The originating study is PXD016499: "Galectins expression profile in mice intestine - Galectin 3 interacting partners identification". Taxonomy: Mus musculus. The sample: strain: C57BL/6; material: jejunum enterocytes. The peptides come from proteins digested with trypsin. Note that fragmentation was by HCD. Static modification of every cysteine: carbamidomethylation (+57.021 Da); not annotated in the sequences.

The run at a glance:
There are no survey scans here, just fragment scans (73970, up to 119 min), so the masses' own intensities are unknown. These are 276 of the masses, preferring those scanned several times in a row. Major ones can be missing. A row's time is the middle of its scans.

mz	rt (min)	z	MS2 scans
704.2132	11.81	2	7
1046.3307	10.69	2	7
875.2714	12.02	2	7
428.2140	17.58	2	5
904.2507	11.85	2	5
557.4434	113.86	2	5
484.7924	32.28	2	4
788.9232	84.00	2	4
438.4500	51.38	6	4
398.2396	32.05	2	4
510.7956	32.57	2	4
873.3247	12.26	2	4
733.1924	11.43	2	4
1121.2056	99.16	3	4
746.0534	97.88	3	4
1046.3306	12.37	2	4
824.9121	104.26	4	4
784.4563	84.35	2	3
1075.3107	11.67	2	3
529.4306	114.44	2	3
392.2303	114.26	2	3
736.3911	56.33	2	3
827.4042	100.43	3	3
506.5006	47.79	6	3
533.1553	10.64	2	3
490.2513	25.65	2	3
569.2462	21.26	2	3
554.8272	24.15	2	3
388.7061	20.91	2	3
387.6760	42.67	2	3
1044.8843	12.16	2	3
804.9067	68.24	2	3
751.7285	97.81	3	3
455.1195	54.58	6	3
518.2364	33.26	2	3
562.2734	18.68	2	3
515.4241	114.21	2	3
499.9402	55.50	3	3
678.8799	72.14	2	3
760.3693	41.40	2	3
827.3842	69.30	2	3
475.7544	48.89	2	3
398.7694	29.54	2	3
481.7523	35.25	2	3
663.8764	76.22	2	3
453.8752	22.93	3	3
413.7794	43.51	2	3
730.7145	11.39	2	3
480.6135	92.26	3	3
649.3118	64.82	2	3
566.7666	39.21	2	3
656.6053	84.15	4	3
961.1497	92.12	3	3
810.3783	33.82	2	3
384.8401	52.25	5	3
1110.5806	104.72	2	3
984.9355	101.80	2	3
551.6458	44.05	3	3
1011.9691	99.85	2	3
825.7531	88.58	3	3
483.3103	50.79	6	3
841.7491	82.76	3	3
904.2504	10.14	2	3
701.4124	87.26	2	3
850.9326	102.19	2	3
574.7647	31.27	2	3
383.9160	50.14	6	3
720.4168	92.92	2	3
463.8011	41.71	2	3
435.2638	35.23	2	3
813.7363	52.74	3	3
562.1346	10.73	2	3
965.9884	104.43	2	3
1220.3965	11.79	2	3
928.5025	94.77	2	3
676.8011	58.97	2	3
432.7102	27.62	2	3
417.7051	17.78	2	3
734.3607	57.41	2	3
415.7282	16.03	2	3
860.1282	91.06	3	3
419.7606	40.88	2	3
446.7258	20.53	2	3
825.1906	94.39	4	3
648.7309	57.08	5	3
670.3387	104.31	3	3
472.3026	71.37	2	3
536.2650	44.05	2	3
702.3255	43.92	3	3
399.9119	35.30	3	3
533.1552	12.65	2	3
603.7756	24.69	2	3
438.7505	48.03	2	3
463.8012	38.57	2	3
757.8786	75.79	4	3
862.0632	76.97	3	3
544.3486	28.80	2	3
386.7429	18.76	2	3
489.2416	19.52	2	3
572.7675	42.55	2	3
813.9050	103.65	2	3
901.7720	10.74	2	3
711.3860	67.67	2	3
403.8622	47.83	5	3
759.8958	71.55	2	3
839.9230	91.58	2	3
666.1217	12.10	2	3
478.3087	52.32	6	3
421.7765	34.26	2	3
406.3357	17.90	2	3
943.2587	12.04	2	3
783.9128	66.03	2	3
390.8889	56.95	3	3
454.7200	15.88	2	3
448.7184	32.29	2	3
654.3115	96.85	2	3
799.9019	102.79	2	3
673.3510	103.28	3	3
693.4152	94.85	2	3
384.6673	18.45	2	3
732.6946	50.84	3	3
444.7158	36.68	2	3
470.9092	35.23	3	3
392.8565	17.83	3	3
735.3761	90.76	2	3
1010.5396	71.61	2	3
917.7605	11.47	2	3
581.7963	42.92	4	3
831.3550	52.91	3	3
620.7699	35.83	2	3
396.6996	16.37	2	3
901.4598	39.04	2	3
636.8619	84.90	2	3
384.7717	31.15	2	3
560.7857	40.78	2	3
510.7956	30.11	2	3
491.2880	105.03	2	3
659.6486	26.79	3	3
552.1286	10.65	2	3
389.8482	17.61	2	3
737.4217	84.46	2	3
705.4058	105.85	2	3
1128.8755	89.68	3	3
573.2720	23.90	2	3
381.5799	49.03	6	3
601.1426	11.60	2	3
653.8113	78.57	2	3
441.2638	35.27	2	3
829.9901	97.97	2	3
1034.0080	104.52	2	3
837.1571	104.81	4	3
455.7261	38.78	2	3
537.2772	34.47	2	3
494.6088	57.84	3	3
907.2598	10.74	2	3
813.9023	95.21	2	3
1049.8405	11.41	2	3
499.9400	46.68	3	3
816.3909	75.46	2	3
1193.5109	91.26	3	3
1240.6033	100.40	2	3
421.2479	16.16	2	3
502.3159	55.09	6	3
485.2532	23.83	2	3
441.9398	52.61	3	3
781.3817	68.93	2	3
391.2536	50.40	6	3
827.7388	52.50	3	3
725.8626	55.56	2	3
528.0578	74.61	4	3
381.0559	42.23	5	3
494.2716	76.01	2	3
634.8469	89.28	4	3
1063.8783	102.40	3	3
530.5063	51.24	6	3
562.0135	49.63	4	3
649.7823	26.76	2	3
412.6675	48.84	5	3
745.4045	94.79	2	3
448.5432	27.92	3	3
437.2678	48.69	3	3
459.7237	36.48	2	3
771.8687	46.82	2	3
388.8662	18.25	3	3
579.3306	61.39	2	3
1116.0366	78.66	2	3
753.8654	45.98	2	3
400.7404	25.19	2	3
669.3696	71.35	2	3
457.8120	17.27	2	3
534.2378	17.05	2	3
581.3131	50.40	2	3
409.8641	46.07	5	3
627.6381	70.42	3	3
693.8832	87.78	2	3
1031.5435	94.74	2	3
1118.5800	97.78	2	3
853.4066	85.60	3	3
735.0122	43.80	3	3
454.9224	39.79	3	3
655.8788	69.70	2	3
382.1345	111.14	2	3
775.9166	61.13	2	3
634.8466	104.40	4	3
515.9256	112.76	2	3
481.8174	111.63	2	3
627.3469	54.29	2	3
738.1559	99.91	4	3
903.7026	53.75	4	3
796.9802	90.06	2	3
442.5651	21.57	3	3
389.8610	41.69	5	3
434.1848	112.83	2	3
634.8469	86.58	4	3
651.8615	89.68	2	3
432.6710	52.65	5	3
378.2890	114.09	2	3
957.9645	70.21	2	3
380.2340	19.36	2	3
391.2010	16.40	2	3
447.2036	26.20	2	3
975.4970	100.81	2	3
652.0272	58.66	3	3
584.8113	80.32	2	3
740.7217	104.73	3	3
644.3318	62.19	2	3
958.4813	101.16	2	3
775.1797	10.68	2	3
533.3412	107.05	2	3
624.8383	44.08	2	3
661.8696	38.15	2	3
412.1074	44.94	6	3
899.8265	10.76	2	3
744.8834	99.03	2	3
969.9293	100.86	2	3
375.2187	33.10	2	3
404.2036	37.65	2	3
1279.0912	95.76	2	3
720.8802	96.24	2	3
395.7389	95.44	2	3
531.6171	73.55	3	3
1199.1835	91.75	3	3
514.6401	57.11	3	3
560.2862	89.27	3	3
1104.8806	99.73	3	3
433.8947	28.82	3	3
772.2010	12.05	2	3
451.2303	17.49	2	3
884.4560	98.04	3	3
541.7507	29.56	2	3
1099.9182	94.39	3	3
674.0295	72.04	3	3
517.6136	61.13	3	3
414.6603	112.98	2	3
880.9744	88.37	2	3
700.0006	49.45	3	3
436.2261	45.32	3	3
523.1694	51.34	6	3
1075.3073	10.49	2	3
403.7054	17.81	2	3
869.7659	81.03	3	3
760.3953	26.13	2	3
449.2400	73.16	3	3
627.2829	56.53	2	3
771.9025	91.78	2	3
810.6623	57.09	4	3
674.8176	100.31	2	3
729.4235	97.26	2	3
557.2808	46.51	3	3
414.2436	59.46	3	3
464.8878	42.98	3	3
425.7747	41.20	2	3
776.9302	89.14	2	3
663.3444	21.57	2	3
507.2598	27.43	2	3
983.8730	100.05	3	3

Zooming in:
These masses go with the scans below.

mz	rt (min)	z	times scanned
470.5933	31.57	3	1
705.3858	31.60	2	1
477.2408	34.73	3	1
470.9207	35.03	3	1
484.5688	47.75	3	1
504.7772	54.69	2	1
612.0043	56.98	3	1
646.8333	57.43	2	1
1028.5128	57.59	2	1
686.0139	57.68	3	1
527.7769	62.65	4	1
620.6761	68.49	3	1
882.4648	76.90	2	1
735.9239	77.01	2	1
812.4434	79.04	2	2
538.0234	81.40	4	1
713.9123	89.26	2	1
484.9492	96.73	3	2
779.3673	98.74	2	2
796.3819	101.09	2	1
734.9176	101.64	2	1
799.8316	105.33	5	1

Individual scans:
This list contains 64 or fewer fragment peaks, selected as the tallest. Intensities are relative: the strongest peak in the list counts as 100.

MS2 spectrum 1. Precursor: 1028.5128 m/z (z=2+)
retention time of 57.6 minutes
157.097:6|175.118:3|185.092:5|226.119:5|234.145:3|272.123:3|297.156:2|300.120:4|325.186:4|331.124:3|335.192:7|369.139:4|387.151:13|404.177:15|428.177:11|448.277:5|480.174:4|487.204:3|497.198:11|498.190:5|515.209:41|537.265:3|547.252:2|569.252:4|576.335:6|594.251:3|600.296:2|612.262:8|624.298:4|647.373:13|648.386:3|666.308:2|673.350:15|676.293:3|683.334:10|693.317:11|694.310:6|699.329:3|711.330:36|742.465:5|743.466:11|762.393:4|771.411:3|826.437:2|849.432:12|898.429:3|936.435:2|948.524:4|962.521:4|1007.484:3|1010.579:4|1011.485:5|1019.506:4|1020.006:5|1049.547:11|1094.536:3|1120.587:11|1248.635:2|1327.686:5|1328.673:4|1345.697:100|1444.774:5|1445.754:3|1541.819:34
Peak identities: 157.097 a2; 185.092 b2; 226.119 QP internal; 234.145 y2; 272.123 b3; 297.156 PQA internal; 300.120 PSD internal; 325.186 QPV internal; 331.124 SDQ internal; 335.192 y3; 369.139 b4-H2O; 387.151 b4; 428.177 PSDQ internal; 448.277 y4; 497.198 b5-H2O; 515.209 b5; 576.335 y6; 594.251 b6-H2O; 612.262 b6; 624.298 PSDQPV internal; 647.373 y7; 673.350 y14 2+; 683.334 a7; 693.317 b7-H2O; 694.310 b7-NH3; 711.330 b7; 762.393 y8; 771.411 y16 2+; 826.437 y17-H2O 2+; 849.432 y9; 936.435 b9; 962.521 y10; 1007.484 b10; 1019.506 precursor-H2O 2+; 1020.006 precursor-NH3 2+; 1049.547 y11; 1120.587 y12; 1248.635 y13; 1327.686 y14-H2O; 1328.673 y14-NH3; 1345.697 y14; 1444.774 y15; 1541.819 y16
Hits:
* SPSDQPVPQASISDAGALTSK | almost certain, 99%

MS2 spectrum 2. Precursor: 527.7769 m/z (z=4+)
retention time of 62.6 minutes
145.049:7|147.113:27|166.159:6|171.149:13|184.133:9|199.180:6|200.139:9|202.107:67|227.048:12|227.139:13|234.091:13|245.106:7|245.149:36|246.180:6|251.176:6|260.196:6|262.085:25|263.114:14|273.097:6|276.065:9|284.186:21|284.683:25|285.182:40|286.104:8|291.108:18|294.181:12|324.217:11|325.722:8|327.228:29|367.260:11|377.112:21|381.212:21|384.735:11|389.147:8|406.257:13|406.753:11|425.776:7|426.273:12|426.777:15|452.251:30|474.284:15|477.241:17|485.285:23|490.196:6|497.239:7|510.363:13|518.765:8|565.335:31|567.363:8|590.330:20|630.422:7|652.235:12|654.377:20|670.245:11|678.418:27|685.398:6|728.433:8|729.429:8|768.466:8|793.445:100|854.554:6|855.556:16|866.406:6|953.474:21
Peak identities: 147.113 y1; 246.180 y2; 291.108 b2-H2O; 474.284 y12 3+; 590.330 y10 2+; 654.377 y11 2+; 670.245 b5-H2O; 866.406 b14-H2O 2+
Hits:
* [+42.0106]-EHYTDLKDRPFFTGLVK | less likely, 35%

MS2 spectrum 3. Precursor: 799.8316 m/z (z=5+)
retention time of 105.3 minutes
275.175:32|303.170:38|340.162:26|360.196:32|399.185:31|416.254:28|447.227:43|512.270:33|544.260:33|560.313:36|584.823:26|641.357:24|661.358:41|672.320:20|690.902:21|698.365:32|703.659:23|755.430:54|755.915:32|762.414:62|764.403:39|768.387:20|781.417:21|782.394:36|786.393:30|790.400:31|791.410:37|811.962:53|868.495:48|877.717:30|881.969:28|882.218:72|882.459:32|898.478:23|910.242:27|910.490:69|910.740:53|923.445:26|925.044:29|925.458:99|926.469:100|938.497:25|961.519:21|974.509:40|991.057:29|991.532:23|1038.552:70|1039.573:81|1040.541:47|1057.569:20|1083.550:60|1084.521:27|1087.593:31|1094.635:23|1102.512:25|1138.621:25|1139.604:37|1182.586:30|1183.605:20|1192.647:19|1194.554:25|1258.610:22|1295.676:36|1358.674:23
Peak identities: none
Hits: unassigned
Several fragments fit a peptide of similar m/z: LSEDVGALIQCAVLYTTISGQR, 3+, precursor 798.75. Ions: 544.260 b5; 560.313 y5; 672.320 b7; 762.414 y7; 1038.552 y9

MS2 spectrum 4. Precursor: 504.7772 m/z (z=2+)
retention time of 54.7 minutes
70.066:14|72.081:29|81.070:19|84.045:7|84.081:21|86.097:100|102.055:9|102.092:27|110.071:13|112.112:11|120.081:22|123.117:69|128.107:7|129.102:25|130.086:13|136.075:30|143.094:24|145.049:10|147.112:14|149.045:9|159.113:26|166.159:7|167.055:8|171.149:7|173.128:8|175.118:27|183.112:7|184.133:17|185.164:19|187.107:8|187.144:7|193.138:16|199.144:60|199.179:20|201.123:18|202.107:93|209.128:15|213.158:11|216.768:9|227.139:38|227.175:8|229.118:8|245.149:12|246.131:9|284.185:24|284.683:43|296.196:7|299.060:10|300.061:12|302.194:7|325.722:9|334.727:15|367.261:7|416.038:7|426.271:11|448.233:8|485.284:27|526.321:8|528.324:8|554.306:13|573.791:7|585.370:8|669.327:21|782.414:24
Peak identities: 84.045 immonium E-H2O; 86.097 immonium L/I; 102.055 immonium E; 110.071 immonium H; 112.112 a1; 175.118 y1; 199.144 a2; 209.128 b2-H2O; 227.139 b2; 554.306 y4; 669.327 y5; 782.414 y6
Hits:
* [+26.0157]-LSLDELHR | about even, 40%

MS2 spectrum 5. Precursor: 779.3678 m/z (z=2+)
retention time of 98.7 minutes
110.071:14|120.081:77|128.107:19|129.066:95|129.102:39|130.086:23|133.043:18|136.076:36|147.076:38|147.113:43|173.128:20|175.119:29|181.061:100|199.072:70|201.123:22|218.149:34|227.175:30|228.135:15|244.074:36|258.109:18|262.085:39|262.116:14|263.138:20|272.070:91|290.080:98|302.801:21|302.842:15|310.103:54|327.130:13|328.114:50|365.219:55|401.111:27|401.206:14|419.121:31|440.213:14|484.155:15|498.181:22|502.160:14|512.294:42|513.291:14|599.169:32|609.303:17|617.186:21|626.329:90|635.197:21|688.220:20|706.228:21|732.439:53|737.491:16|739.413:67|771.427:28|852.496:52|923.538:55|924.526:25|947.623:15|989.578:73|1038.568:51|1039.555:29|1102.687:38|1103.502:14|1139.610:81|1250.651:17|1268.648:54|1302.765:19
Peak identities: 120.081 immonium F; 129.102 y1-H2O; 130.086 y1-NH3; 133.043 immonium C(cam); 147.113 y1; 201.123 y2-NH3; 218.149 y2; 227.175 LI internal; 228.135 IN internal; 262.085 a2; 262.116 NF internal; 272.070 b2-H2O; 290.080 b2; 365.219 y3; 401.111 b3-H2O; 401.206 TDAL internal; 419.121 b3; 502.160 b4-H2O; 609.303 y5-NH3; 617.186 b5-H2O; 626.329 y5; 635.197 b5; 688.220 b6-H2O; 706.228 b6; 739.413 y6; 852.496 y7; 923.538 y8; 1038.568 y9; 1139.610 y10; 1250.651 y11-H2O; 1268.648 y11
Hits:
* [+42.0106]-SCETDALINFFAK | highly likely, 85%

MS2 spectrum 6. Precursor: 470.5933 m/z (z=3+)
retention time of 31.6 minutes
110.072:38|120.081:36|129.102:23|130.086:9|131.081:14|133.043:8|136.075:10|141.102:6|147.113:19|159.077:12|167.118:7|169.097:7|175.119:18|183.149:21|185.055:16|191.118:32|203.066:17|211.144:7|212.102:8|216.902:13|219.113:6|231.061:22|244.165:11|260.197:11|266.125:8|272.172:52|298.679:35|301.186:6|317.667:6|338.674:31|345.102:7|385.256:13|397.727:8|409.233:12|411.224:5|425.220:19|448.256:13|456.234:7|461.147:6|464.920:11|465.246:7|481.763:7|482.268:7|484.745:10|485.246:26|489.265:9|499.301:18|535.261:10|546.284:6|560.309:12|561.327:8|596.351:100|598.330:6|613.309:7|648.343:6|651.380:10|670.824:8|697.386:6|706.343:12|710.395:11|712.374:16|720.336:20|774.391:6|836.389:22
Peak identities: 110.072 immonium H; 120.081 immonium F; 129.102 y1-H2O; 130.086 y1-NH3; 147.113 y1; 244.165 y2; 301.186 y3; 425.220 b7 2+; 448.256 y4; 464.920 precursor-NH3 3+; 481.763 b8 2+; 482.268 b8 2+ 13C; 485.246 b4; 598.330 b5; 712.374 b6
Hits:
* RAQEINHLFGPK | almost certain, 99%

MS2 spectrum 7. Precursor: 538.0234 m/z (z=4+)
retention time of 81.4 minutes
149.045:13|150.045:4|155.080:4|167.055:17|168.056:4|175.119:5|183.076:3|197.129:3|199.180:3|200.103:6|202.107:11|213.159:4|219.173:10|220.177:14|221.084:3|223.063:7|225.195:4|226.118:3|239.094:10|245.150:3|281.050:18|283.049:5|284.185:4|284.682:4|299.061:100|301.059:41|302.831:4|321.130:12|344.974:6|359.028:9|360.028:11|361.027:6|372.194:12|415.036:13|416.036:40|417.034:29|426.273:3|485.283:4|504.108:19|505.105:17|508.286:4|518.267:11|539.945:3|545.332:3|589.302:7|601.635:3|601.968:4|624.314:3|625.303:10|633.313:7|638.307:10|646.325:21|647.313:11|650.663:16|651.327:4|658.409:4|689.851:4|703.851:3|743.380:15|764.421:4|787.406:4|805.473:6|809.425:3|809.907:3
Peak identities: none
Hits: unidentified

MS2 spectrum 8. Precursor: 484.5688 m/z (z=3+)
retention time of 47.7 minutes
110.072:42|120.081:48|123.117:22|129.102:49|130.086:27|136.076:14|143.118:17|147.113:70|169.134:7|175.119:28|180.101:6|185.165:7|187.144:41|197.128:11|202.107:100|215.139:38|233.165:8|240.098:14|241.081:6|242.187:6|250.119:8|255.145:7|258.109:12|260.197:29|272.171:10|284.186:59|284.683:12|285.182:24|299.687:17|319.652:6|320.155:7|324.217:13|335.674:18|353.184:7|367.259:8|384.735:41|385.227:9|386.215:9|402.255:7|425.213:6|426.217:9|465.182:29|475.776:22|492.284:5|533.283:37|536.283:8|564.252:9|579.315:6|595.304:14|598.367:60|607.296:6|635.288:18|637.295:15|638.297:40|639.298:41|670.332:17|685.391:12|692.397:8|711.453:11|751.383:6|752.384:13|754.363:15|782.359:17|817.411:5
Peak identities: 110.072 immonium H; 120.081 immonium F; 175.119 y1; 255.145 y2-NH3; 272.171 y2; 335.674 y5 2+; 386.215 y3; 465.182 b4; 533.283 y4; 564.252 b5; 607.296 a6; 635.288 b6; 639.298 b11 2+; 754.363 a7; 782.359 b7; 817.411 y6
Hits:
* RGNDVAFHFNPR plus a sodium ion in place of a proton (+21.982 Da), site not determined | highly likely, 90%

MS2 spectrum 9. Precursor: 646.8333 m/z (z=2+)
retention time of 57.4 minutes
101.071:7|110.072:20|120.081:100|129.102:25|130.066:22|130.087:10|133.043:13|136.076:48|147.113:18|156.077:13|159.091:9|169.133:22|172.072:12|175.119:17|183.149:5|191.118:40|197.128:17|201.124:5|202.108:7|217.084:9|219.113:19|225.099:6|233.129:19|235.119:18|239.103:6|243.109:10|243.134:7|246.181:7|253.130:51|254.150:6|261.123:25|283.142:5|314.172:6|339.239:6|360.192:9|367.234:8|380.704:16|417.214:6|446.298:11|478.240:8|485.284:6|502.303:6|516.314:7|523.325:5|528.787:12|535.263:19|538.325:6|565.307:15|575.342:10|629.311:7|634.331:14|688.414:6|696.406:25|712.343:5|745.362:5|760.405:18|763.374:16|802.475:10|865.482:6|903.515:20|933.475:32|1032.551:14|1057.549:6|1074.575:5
Peak identities: 101.071 immonium Q; 110.072 immonium H; 136.076 immonium Y; 156.077 y1; 233.129 a2; 235.119 y2-H2O; 253.130 y2; 254.150 PVG internal; 261.123 b2; 283.142 GPQ internal; 360.192 b3; 367.234 PVGI internal; 417.214 b4; 478.240 y4; 535.263 y5; 565.307 y11 2+; 634.331 y6; 745.362 y7-H2O; 763.374 y7; 933.475 y9; 1032.551 y10
Hits:
* YPVGIEVGPQPH | almost certain, 99%

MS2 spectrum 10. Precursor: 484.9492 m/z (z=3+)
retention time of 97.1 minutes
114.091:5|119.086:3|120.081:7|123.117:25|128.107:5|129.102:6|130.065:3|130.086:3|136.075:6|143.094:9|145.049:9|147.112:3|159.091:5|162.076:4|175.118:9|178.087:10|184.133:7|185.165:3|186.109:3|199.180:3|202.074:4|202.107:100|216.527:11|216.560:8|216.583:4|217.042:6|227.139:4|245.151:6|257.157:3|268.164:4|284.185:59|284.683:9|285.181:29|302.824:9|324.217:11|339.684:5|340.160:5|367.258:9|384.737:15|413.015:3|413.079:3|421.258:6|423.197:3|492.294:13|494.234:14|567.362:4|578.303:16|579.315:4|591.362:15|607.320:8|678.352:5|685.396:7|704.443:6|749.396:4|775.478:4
Peak identities: 120.081 immonium F; 175.118 y1; 257.157 y2-NH3; 340.160 b5; 421.258 y3; 492.294 y4; 494.234 b7; 591.362 y5; 607.320 b8; 678.352 b9; 704.443 y6; 749.396 b10; 775.478 y7
Hits:
* [+26.0157]-AGAGGPGLAALVAFVR | highly likely, 85%

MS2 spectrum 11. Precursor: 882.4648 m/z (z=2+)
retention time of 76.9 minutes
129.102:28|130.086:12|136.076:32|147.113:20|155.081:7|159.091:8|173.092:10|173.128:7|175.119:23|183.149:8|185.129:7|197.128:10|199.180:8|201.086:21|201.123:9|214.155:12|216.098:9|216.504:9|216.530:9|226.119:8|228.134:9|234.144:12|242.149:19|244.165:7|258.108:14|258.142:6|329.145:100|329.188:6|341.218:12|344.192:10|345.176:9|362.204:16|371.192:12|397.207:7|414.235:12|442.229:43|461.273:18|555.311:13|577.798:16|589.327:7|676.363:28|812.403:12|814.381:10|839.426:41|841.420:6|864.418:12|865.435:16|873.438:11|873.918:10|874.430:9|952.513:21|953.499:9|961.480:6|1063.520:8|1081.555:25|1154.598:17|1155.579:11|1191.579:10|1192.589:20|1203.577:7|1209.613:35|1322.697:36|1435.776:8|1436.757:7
Peak identities: 129.102 y1-H2O; 130.086 y1-NH3; 136.076 immonium Y; 147.113 y1; 173.092 a2; 201.086 b2; 214.155 QI-CO internal; 216.098 SQ internal; 228.134 QV internal; 234.144 y2; 242.149 QI internal; 258.108 EQ internal; 329.145 b3; 344.192 y3-H2O; 345.176 y3-NH3; 362.204 y3; 371.192 EQI internal; 414.235 a4; 442.229 b4; 461.273 y4; 555.311 b5; 589.327 y5; 676.363 y6; 812.403 b7; 839.426 y7; 952.513 y8; 1081.555 y9; 1192.589 y10-NH3; 1209.613 y10; 1322.697 y11; 1435.776 y12
Hits:
* AEQIIQEIYSQVQSK | almost certain, 99%

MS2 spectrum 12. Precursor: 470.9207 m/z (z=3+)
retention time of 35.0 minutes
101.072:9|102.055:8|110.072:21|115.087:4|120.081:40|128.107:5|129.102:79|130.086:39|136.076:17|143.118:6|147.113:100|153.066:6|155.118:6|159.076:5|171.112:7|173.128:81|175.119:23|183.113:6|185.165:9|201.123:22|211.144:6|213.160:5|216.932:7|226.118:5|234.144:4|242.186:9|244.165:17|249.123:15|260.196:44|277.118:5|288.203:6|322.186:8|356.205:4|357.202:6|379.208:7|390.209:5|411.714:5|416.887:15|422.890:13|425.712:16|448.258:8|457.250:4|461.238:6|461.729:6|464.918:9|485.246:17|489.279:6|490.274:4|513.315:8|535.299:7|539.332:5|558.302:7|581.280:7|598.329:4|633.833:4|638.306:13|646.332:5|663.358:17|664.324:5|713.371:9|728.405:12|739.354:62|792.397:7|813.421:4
Relative to scan 6, this peptide measures about 0.98 Da heavier. Recurring here: that scan's b4, b5, y1, y2 and y4. Shifted by that mass, divided by the ion's charge: that scan's b7 2+ to 425.712.
Peak identities: 101.072 immonium Q; 102.055 immonium E; 110.072 immonium H; 120.081 immonium F; 129.102 y1-H2O; 130.086 y1-NH3; 147.113 y1; 244.165 y2; 356.205 b3; 425.712 b7 2+; 448.258 y4; 457.250 a4; 464.918 precursor-H2O 3+; 485.246 b4; 598.329 b5; 813.421 y7
Hits:
* RAQEIN[+0.9840]HLFGPK | highly likely, 95%

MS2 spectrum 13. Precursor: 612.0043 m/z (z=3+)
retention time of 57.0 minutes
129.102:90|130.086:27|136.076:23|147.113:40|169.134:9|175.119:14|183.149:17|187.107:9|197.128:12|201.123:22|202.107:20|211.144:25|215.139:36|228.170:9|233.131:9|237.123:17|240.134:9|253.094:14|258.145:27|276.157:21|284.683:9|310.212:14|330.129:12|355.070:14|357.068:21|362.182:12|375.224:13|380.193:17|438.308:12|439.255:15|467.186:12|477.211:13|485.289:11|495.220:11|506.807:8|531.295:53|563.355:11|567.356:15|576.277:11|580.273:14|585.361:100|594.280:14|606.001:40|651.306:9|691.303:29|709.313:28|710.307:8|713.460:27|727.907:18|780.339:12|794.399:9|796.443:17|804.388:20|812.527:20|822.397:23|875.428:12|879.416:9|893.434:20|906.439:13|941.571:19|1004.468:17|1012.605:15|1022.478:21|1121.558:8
Peak identities: 129.102 y1-H2O; 130.086 y1-NH3; 147.113 y1; 183.149 PL-CO internal; 211.144 PL internal; 215.139 a2; 228.170 VK internal; 253.094 HD internal; 258.145 y2-H2O; 276.157 y2; 310.212 PLV internal; 330.129 DVD internal; 362.182 b3-H2O; 375.224 y3; 380.193 b3; 438.308 VKPL internal; 439.255 PLVE internal; 467.186 HDVD internal; 477.211 b4-H2O; 495.220 b4; 506.807 y9 2+; 531.295 y14 3+; 563.355 y10 2+; 567.356 y5-H2O; 576.277 b5-H2O; 585.361 y5; 594.280 b5; 606.001 precursor-H2O 3+; 691.303 b6-H2O; 709.313 b6; 713.460 y6; 727.907 y13 2+; 796.443 y14 2+; 804.388 b7-H2O; 812.527 y7; 822.397 b7; 875.428 b8-H2O; 893.434 b8; 941.571 y8; 1004.468 b9-H2O; 1012.605 y9; 1022.478 b9; 1121.558 b10
Hits:
* ELHDVDLAEVKPLVEK | almost certain, 99%

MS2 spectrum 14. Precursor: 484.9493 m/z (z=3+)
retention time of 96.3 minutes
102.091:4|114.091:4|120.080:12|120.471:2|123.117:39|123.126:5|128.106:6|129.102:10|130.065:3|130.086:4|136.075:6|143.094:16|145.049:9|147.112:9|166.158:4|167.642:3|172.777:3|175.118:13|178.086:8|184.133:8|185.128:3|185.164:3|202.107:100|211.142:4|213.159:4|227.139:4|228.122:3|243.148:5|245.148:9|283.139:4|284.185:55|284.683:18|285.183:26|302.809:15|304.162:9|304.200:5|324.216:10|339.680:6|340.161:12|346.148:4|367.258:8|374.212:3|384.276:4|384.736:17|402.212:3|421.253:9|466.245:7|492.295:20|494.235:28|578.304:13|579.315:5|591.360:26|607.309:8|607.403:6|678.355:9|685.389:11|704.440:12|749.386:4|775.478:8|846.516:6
Same precursor as scan 10. Shared peaks include scan 10's b9, b10, y1, y3, y4, y5, y6 and y7.
Peak identities: 120.080 immonium F; 175.118 y1; 283.139 b4; 340.161 b5; 421.253 y3; 492.295 y4; 494.235 b7; 591.360 y5; 607.309 b8; 678.355 b9; 704.440 y6; 749.386 b10; 775.478 y7; 846.516 y8
Hits:
* [+26.0157]-AGAGGPGLAALVAFVR | more likely than not, 80%

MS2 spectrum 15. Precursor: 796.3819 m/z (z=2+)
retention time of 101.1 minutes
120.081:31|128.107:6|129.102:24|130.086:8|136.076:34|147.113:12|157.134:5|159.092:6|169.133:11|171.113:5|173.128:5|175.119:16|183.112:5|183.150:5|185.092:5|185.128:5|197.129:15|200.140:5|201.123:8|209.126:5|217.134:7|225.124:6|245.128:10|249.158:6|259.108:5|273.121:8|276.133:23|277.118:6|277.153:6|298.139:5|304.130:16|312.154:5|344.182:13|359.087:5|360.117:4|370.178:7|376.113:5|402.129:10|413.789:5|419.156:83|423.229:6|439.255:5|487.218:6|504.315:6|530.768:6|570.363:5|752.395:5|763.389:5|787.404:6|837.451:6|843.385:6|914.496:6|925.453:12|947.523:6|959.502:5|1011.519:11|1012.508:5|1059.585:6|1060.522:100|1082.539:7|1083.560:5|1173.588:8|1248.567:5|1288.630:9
Peak identities: 136.076 immonium Y; 159.092 immonium W; 171.113 GL internal; 175.119 y1; 276.133 a2; 298.139 PAE internal; 304.130 b2; 402.129 b3-NH3; 419.156 b3; 530.768 y9 2+; 763.389 y6; 1060.522 y9; 1288.630 y11
Hits:
* [+26.0157]-NYDIPAEMTGLWR | less likely, 35%

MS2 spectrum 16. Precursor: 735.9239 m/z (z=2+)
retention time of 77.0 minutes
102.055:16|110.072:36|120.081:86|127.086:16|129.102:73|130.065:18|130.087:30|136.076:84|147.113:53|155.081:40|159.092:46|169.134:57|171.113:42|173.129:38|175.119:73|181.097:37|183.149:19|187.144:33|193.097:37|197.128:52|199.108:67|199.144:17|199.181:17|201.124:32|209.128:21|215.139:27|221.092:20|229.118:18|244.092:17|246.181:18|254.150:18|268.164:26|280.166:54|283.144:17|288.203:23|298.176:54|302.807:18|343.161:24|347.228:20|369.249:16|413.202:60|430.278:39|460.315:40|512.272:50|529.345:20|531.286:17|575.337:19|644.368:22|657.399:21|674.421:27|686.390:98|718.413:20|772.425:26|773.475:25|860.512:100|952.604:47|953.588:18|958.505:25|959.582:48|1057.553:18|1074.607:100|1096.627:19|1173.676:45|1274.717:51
Peak identities: none
Hits: unknown

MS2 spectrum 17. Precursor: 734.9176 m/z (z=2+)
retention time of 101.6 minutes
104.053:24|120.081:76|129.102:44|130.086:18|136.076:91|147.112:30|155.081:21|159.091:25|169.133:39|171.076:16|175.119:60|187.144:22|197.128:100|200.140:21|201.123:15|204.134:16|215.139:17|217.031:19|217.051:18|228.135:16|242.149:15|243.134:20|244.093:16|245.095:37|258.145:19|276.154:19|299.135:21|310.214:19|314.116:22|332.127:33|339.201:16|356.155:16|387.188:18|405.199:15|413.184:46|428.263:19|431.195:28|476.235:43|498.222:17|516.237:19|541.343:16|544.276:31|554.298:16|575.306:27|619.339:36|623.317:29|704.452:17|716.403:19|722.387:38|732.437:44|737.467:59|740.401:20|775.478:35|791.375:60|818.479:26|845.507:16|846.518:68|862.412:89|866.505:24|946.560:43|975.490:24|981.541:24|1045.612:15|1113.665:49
Peak identities: 120.081 immonium F; 171.076 b2; 175.119 y1; 299.135 b4; 356.155 b5; 623.317 b8; 704.452 y6; 775.478 y7; 846.518 y8; 1113.665 y11
Hits:
* [+42.0106]-AGAGGPGLAALVAFVR | less likely, 35%

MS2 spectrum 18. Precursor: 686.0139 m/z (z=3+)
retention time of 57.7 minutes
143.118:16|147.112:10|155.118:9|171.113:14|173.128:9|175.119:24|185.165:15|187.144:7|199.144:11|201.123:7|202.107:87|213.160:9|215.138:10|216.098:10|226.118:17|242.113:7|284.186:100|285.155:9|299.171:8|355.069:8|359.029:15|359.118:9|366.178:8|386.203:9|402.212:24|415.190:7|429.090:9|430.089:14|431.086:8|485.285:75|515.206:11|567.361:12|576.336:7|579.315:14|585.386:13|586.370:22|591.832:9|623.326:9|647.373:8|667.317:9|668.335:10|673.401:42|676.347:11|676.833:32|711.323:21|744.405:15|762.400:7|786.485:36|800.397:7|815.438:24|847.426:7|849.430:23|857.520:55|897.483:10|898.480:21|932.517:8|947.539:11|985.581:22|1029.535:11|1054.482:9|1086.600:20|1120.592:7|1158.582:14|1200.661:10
The same neutral mass as scan 1, at another charge and at about the same time. Shared peaks include scan 1's b5, b7, y6, y7, y8, y9 and y12.
Peak identities: 147.112 y1; 515.206 b5; 576.336 y6; 647.373 y7; 711.323 b7; 762.400 y8; 849.430 y9; 1120.592 y12
Hits:
* SPSDQPVPQASISDAGALTSK | highly likely, 90%
Probably co-isolated: AVNTQALSGAGILR, 2+, precursor 685.89. Ions: 171.113 b2; 175.119 y1; 285.155 b3; 386.203 b4; 586.370 y6; 673.401 y7; 786.485 y8; 857.520 y9; 985.581 y10

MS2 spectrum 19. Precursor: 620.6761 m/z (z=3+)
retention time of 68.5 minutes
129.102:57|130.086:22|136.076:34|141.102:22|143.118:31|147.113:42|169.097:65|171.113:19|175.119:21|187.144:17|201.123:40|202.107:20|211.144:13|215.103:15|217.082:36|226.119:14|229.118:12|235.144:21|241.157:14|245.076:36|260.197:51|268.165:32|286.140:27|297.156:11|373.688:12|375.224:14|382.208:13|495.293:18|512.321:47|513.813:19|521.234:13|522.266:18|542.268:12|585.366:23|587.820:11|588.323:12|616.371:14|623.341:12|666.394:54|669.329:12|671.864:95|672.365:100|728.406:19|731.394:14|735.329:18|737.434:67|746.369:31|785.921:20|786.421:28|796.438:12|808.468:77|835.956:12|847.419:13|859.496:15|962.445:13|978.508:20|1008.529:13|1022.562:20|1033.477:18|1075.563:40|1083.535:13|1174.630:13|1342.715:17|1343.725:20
Peak identities: 129.102 y1-H2O; 130.086 y1-NH3; 147.113 y1; 241.157 a2; 375.224 y3; 521.234 b4; 585.366 y5; 735.329 b6; 796.438 y14 2+
Hits:
* [+26.0157]-ELHDVDLAEVKPLVEK | less likely, 35%

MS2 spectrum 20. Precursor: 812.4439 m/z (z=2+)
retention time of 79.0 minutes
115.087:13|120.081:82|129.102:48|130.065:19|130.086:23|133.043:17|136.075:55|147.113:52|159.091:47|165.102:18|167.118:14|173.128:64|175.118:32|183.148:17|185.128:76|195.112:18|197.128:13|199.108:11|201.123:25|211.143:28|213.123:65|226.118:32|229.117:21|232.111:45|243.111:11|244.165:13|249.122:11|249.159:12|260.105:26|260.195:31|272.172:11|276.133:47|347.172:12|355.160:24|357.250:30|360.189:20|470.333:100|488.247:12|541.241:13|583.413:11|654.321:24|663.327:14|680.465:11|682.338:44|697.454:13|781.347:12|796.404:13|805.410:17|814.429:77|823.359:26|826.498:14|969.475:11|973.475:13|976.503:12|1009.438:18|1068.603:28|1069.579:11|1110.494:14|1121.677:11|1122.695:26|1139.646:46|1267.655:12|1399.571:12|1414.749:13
Peak identities: 129.102 y1-H2O; 130.086 y1-NH3; 133.043 a1; 147.113 y1; 232.111 a2; 260.105 b2; 260.195 y2; 357.250 y3; 470.333 y4; 583.413 y5; 680.465 y6; 1121.677 y11; 1267.655 b12
Hits:
* CVQDPSSGLPLLPLK | almost certain, 99%

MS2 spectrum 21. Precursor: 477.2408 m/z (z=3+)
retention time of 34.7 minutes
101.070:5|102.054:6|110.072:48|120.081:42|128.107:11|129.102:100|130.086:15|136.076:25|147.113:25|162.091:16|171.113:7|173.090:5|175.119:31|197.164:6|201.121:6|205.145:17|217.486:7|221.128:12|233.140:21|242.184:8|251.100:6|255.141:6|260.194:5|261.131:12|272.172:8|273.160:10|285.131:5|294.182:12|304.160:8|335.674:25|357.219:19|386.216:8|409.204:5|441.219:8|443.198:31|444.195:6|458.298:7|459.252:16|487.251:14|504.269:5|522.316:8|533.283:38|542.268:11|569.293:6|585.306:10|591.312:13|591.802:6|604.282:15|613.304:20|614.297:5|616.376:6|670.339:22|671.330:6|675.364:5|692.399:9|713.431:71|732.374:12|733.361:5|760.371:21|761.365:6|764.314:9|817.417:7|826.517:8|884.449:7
Relative to scan 8, the neutral mass is about 21.98 Da lighter. Recurring here: that scan's y1, y2, y3, y4, y5 2+ and y6. Shifted by that mass: scan 8's b4 to 443.198, b5 to 542.268, b6 to 613.304, b7 to 760.371.
Peak identities: 110.072 immonium H; 120.081 immonium F; 175.119 y1; 272.172 y2; 335.674 y5 2+; 386.216 y3; 409.204 y6 2+; 443.198 b4; 533.283 y4; 542.268 b5; 585.306 a6; 613.304 b6; 670.339 y5; 732.374 a7; 760.371 b7; 817.417 y6
Hits:
* RGNDVAFHFNPR | almost certain, 99%

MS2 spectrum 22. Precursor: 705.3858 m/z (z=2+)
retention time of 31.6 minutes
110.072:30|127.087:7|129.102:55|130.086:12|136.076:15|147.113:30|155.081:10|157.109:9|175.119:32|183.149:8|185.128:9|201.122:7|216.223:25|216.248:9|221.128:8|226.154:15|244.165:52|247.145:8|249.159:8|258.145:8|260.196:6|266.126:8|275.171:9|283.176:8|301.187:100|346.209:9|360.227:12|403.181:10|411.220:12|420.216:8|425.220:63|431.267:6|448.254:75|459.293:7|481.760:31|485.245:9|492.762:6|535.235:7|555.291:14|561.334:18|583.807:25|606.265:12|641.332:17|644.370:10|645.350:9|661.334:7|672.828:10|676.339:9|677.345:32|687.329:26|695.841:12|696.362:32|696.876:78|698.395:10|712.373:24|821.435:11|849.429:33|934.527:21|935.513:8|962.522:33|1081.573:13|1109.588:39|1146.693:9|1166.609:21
The same neutral mass as scan 6, in a different charge state and at about the same time. Recurring here: that scan's b4, b6, b7 2+, b8 2+, y1, y2, y3 and y4.
Peak identities: 110.072 immonium H; 127.087 GP-CO internal; 129.102 y1-H2O; 130.086 y1-NH3; 147.113 y1; 155.081 GP internal; 226.154 y2-H2O; 244.165 y2; 283.176 y3-H2O; 301.187 y3; 425.220 b7 2+; 448.254 y4; 481.760 b8 2+; 485.245 b4; 555.291 b9 2+; 561.334 y5; 583.807 b10 2+; 696.876 precursor-NH3 2+; 698.395 y6; 712.373 b6; 821.435 a7; 849.429 b7; 962.522 b8; 1109.588 b9; 1166.609 b10
Hits:
* RAQEINHLFGPK | almost certain, 99%

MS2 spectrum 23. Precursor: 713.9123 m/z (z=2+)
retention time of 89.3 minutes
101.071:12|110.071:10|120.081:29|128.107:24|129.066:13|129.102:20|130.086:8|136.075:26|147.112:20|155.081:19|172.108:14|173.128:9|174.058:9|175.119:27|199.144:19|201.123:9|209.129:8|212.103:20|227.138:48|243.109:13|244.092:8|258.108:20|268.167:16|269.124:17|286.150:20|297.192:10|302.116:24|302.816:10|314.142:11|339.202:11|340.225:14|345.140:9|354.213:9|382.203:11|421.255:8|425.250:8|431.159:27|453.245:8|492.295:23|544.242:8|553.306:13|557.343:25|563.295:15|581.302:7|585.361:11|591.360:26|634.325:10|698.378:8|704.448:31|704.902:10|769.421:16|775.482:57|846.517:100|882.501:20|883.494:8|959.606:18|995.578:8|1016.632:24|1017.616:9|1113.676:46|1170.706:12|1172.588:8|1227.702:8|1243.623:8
Compared with scan 10, this peptide measures about 26.02 Da lighter. Recurring here: that scan's y1, y3, y4, y5, y6 and y7. Shifted by that mass: scan 10's b5 to 314.142, b8 to 581.302.
Peak identities: 101.071 a2; 120.081 immonium F; 129.066 b2; 155.081 GP internal; 172.108 a3; 175.119 y1; 212.103 GGP internal; 243.109 GAGG internal; 268.167 PGL internal; 269.124 GGPG internal; 286.150 a5; 314.142 b5; 339.202 PGLA internal; 421.255 y3; 492.295 y4; 553.306 a8; 557.343 y11 2+; 563.295 b8-H2O; 581.302 b8; 591.360 y5; 634.325 b9-H2O; 704.448 y6; 704.902 precursor-H2O 2+; 775.482 y7; 846.517 y8; 959.606 y9; 1016.632 y10; 1113.676 y11; 1170.706 y12
Hits:
* AGAGGPGLAALVAFVR | almost certain, 99%

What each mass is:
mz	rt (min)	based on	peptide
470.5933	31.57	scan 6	RAQEINHLFGPK
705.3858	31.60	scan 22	RAQEINHLFGPK
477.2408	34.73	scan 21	RGNDVAFHFNPR
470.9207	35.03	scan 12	RAQEIN[+0.9840]HLFGPK
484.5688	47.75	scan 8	RGNDVAFHFNPR and a sodium ion in place of a proton (+21.982 Da), position not fixed by the fragments
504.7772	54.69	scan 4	[+26.0157]-LSLDELHR (only a guess)
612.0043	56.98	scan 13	ELHDVDLAEVKPLVEK
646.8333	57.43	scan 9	YPVGIEVGPQPH
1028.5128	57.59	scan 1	SPSDQPVPQASISDAGALTSK
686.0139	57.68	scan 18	SPSDQPVPQASISDAGALTSK
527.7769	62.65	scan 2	[+42.0106]-EHYTDLKDRPFFTGLVK (only a guess)
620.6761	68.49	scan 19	[+26.0157]-ELHDVDLAEVKPLVEK (only a guess)
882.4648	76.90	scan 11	AEQIIQEIYSQVQSK
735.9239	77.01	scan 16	not assigned
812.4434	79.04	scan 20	CVQDPSSGLPLLPLK
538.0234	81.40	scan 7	not assigned
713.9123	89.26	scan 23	AGAGGPGLAALVAFVR
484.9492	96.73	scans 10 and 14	[+26.0157]-AGAGGPGLAALVAFVR
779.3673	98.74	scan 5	[+42.0106]-SCETDALINFFAK
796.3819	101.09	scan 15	[+26.0157]-NYDIPAEMTGLWR (only a guess)
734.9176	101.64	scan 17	[+42.0106]-AGAGGPGLAALVAFVR (only a guess)
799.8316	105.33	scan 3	not assigned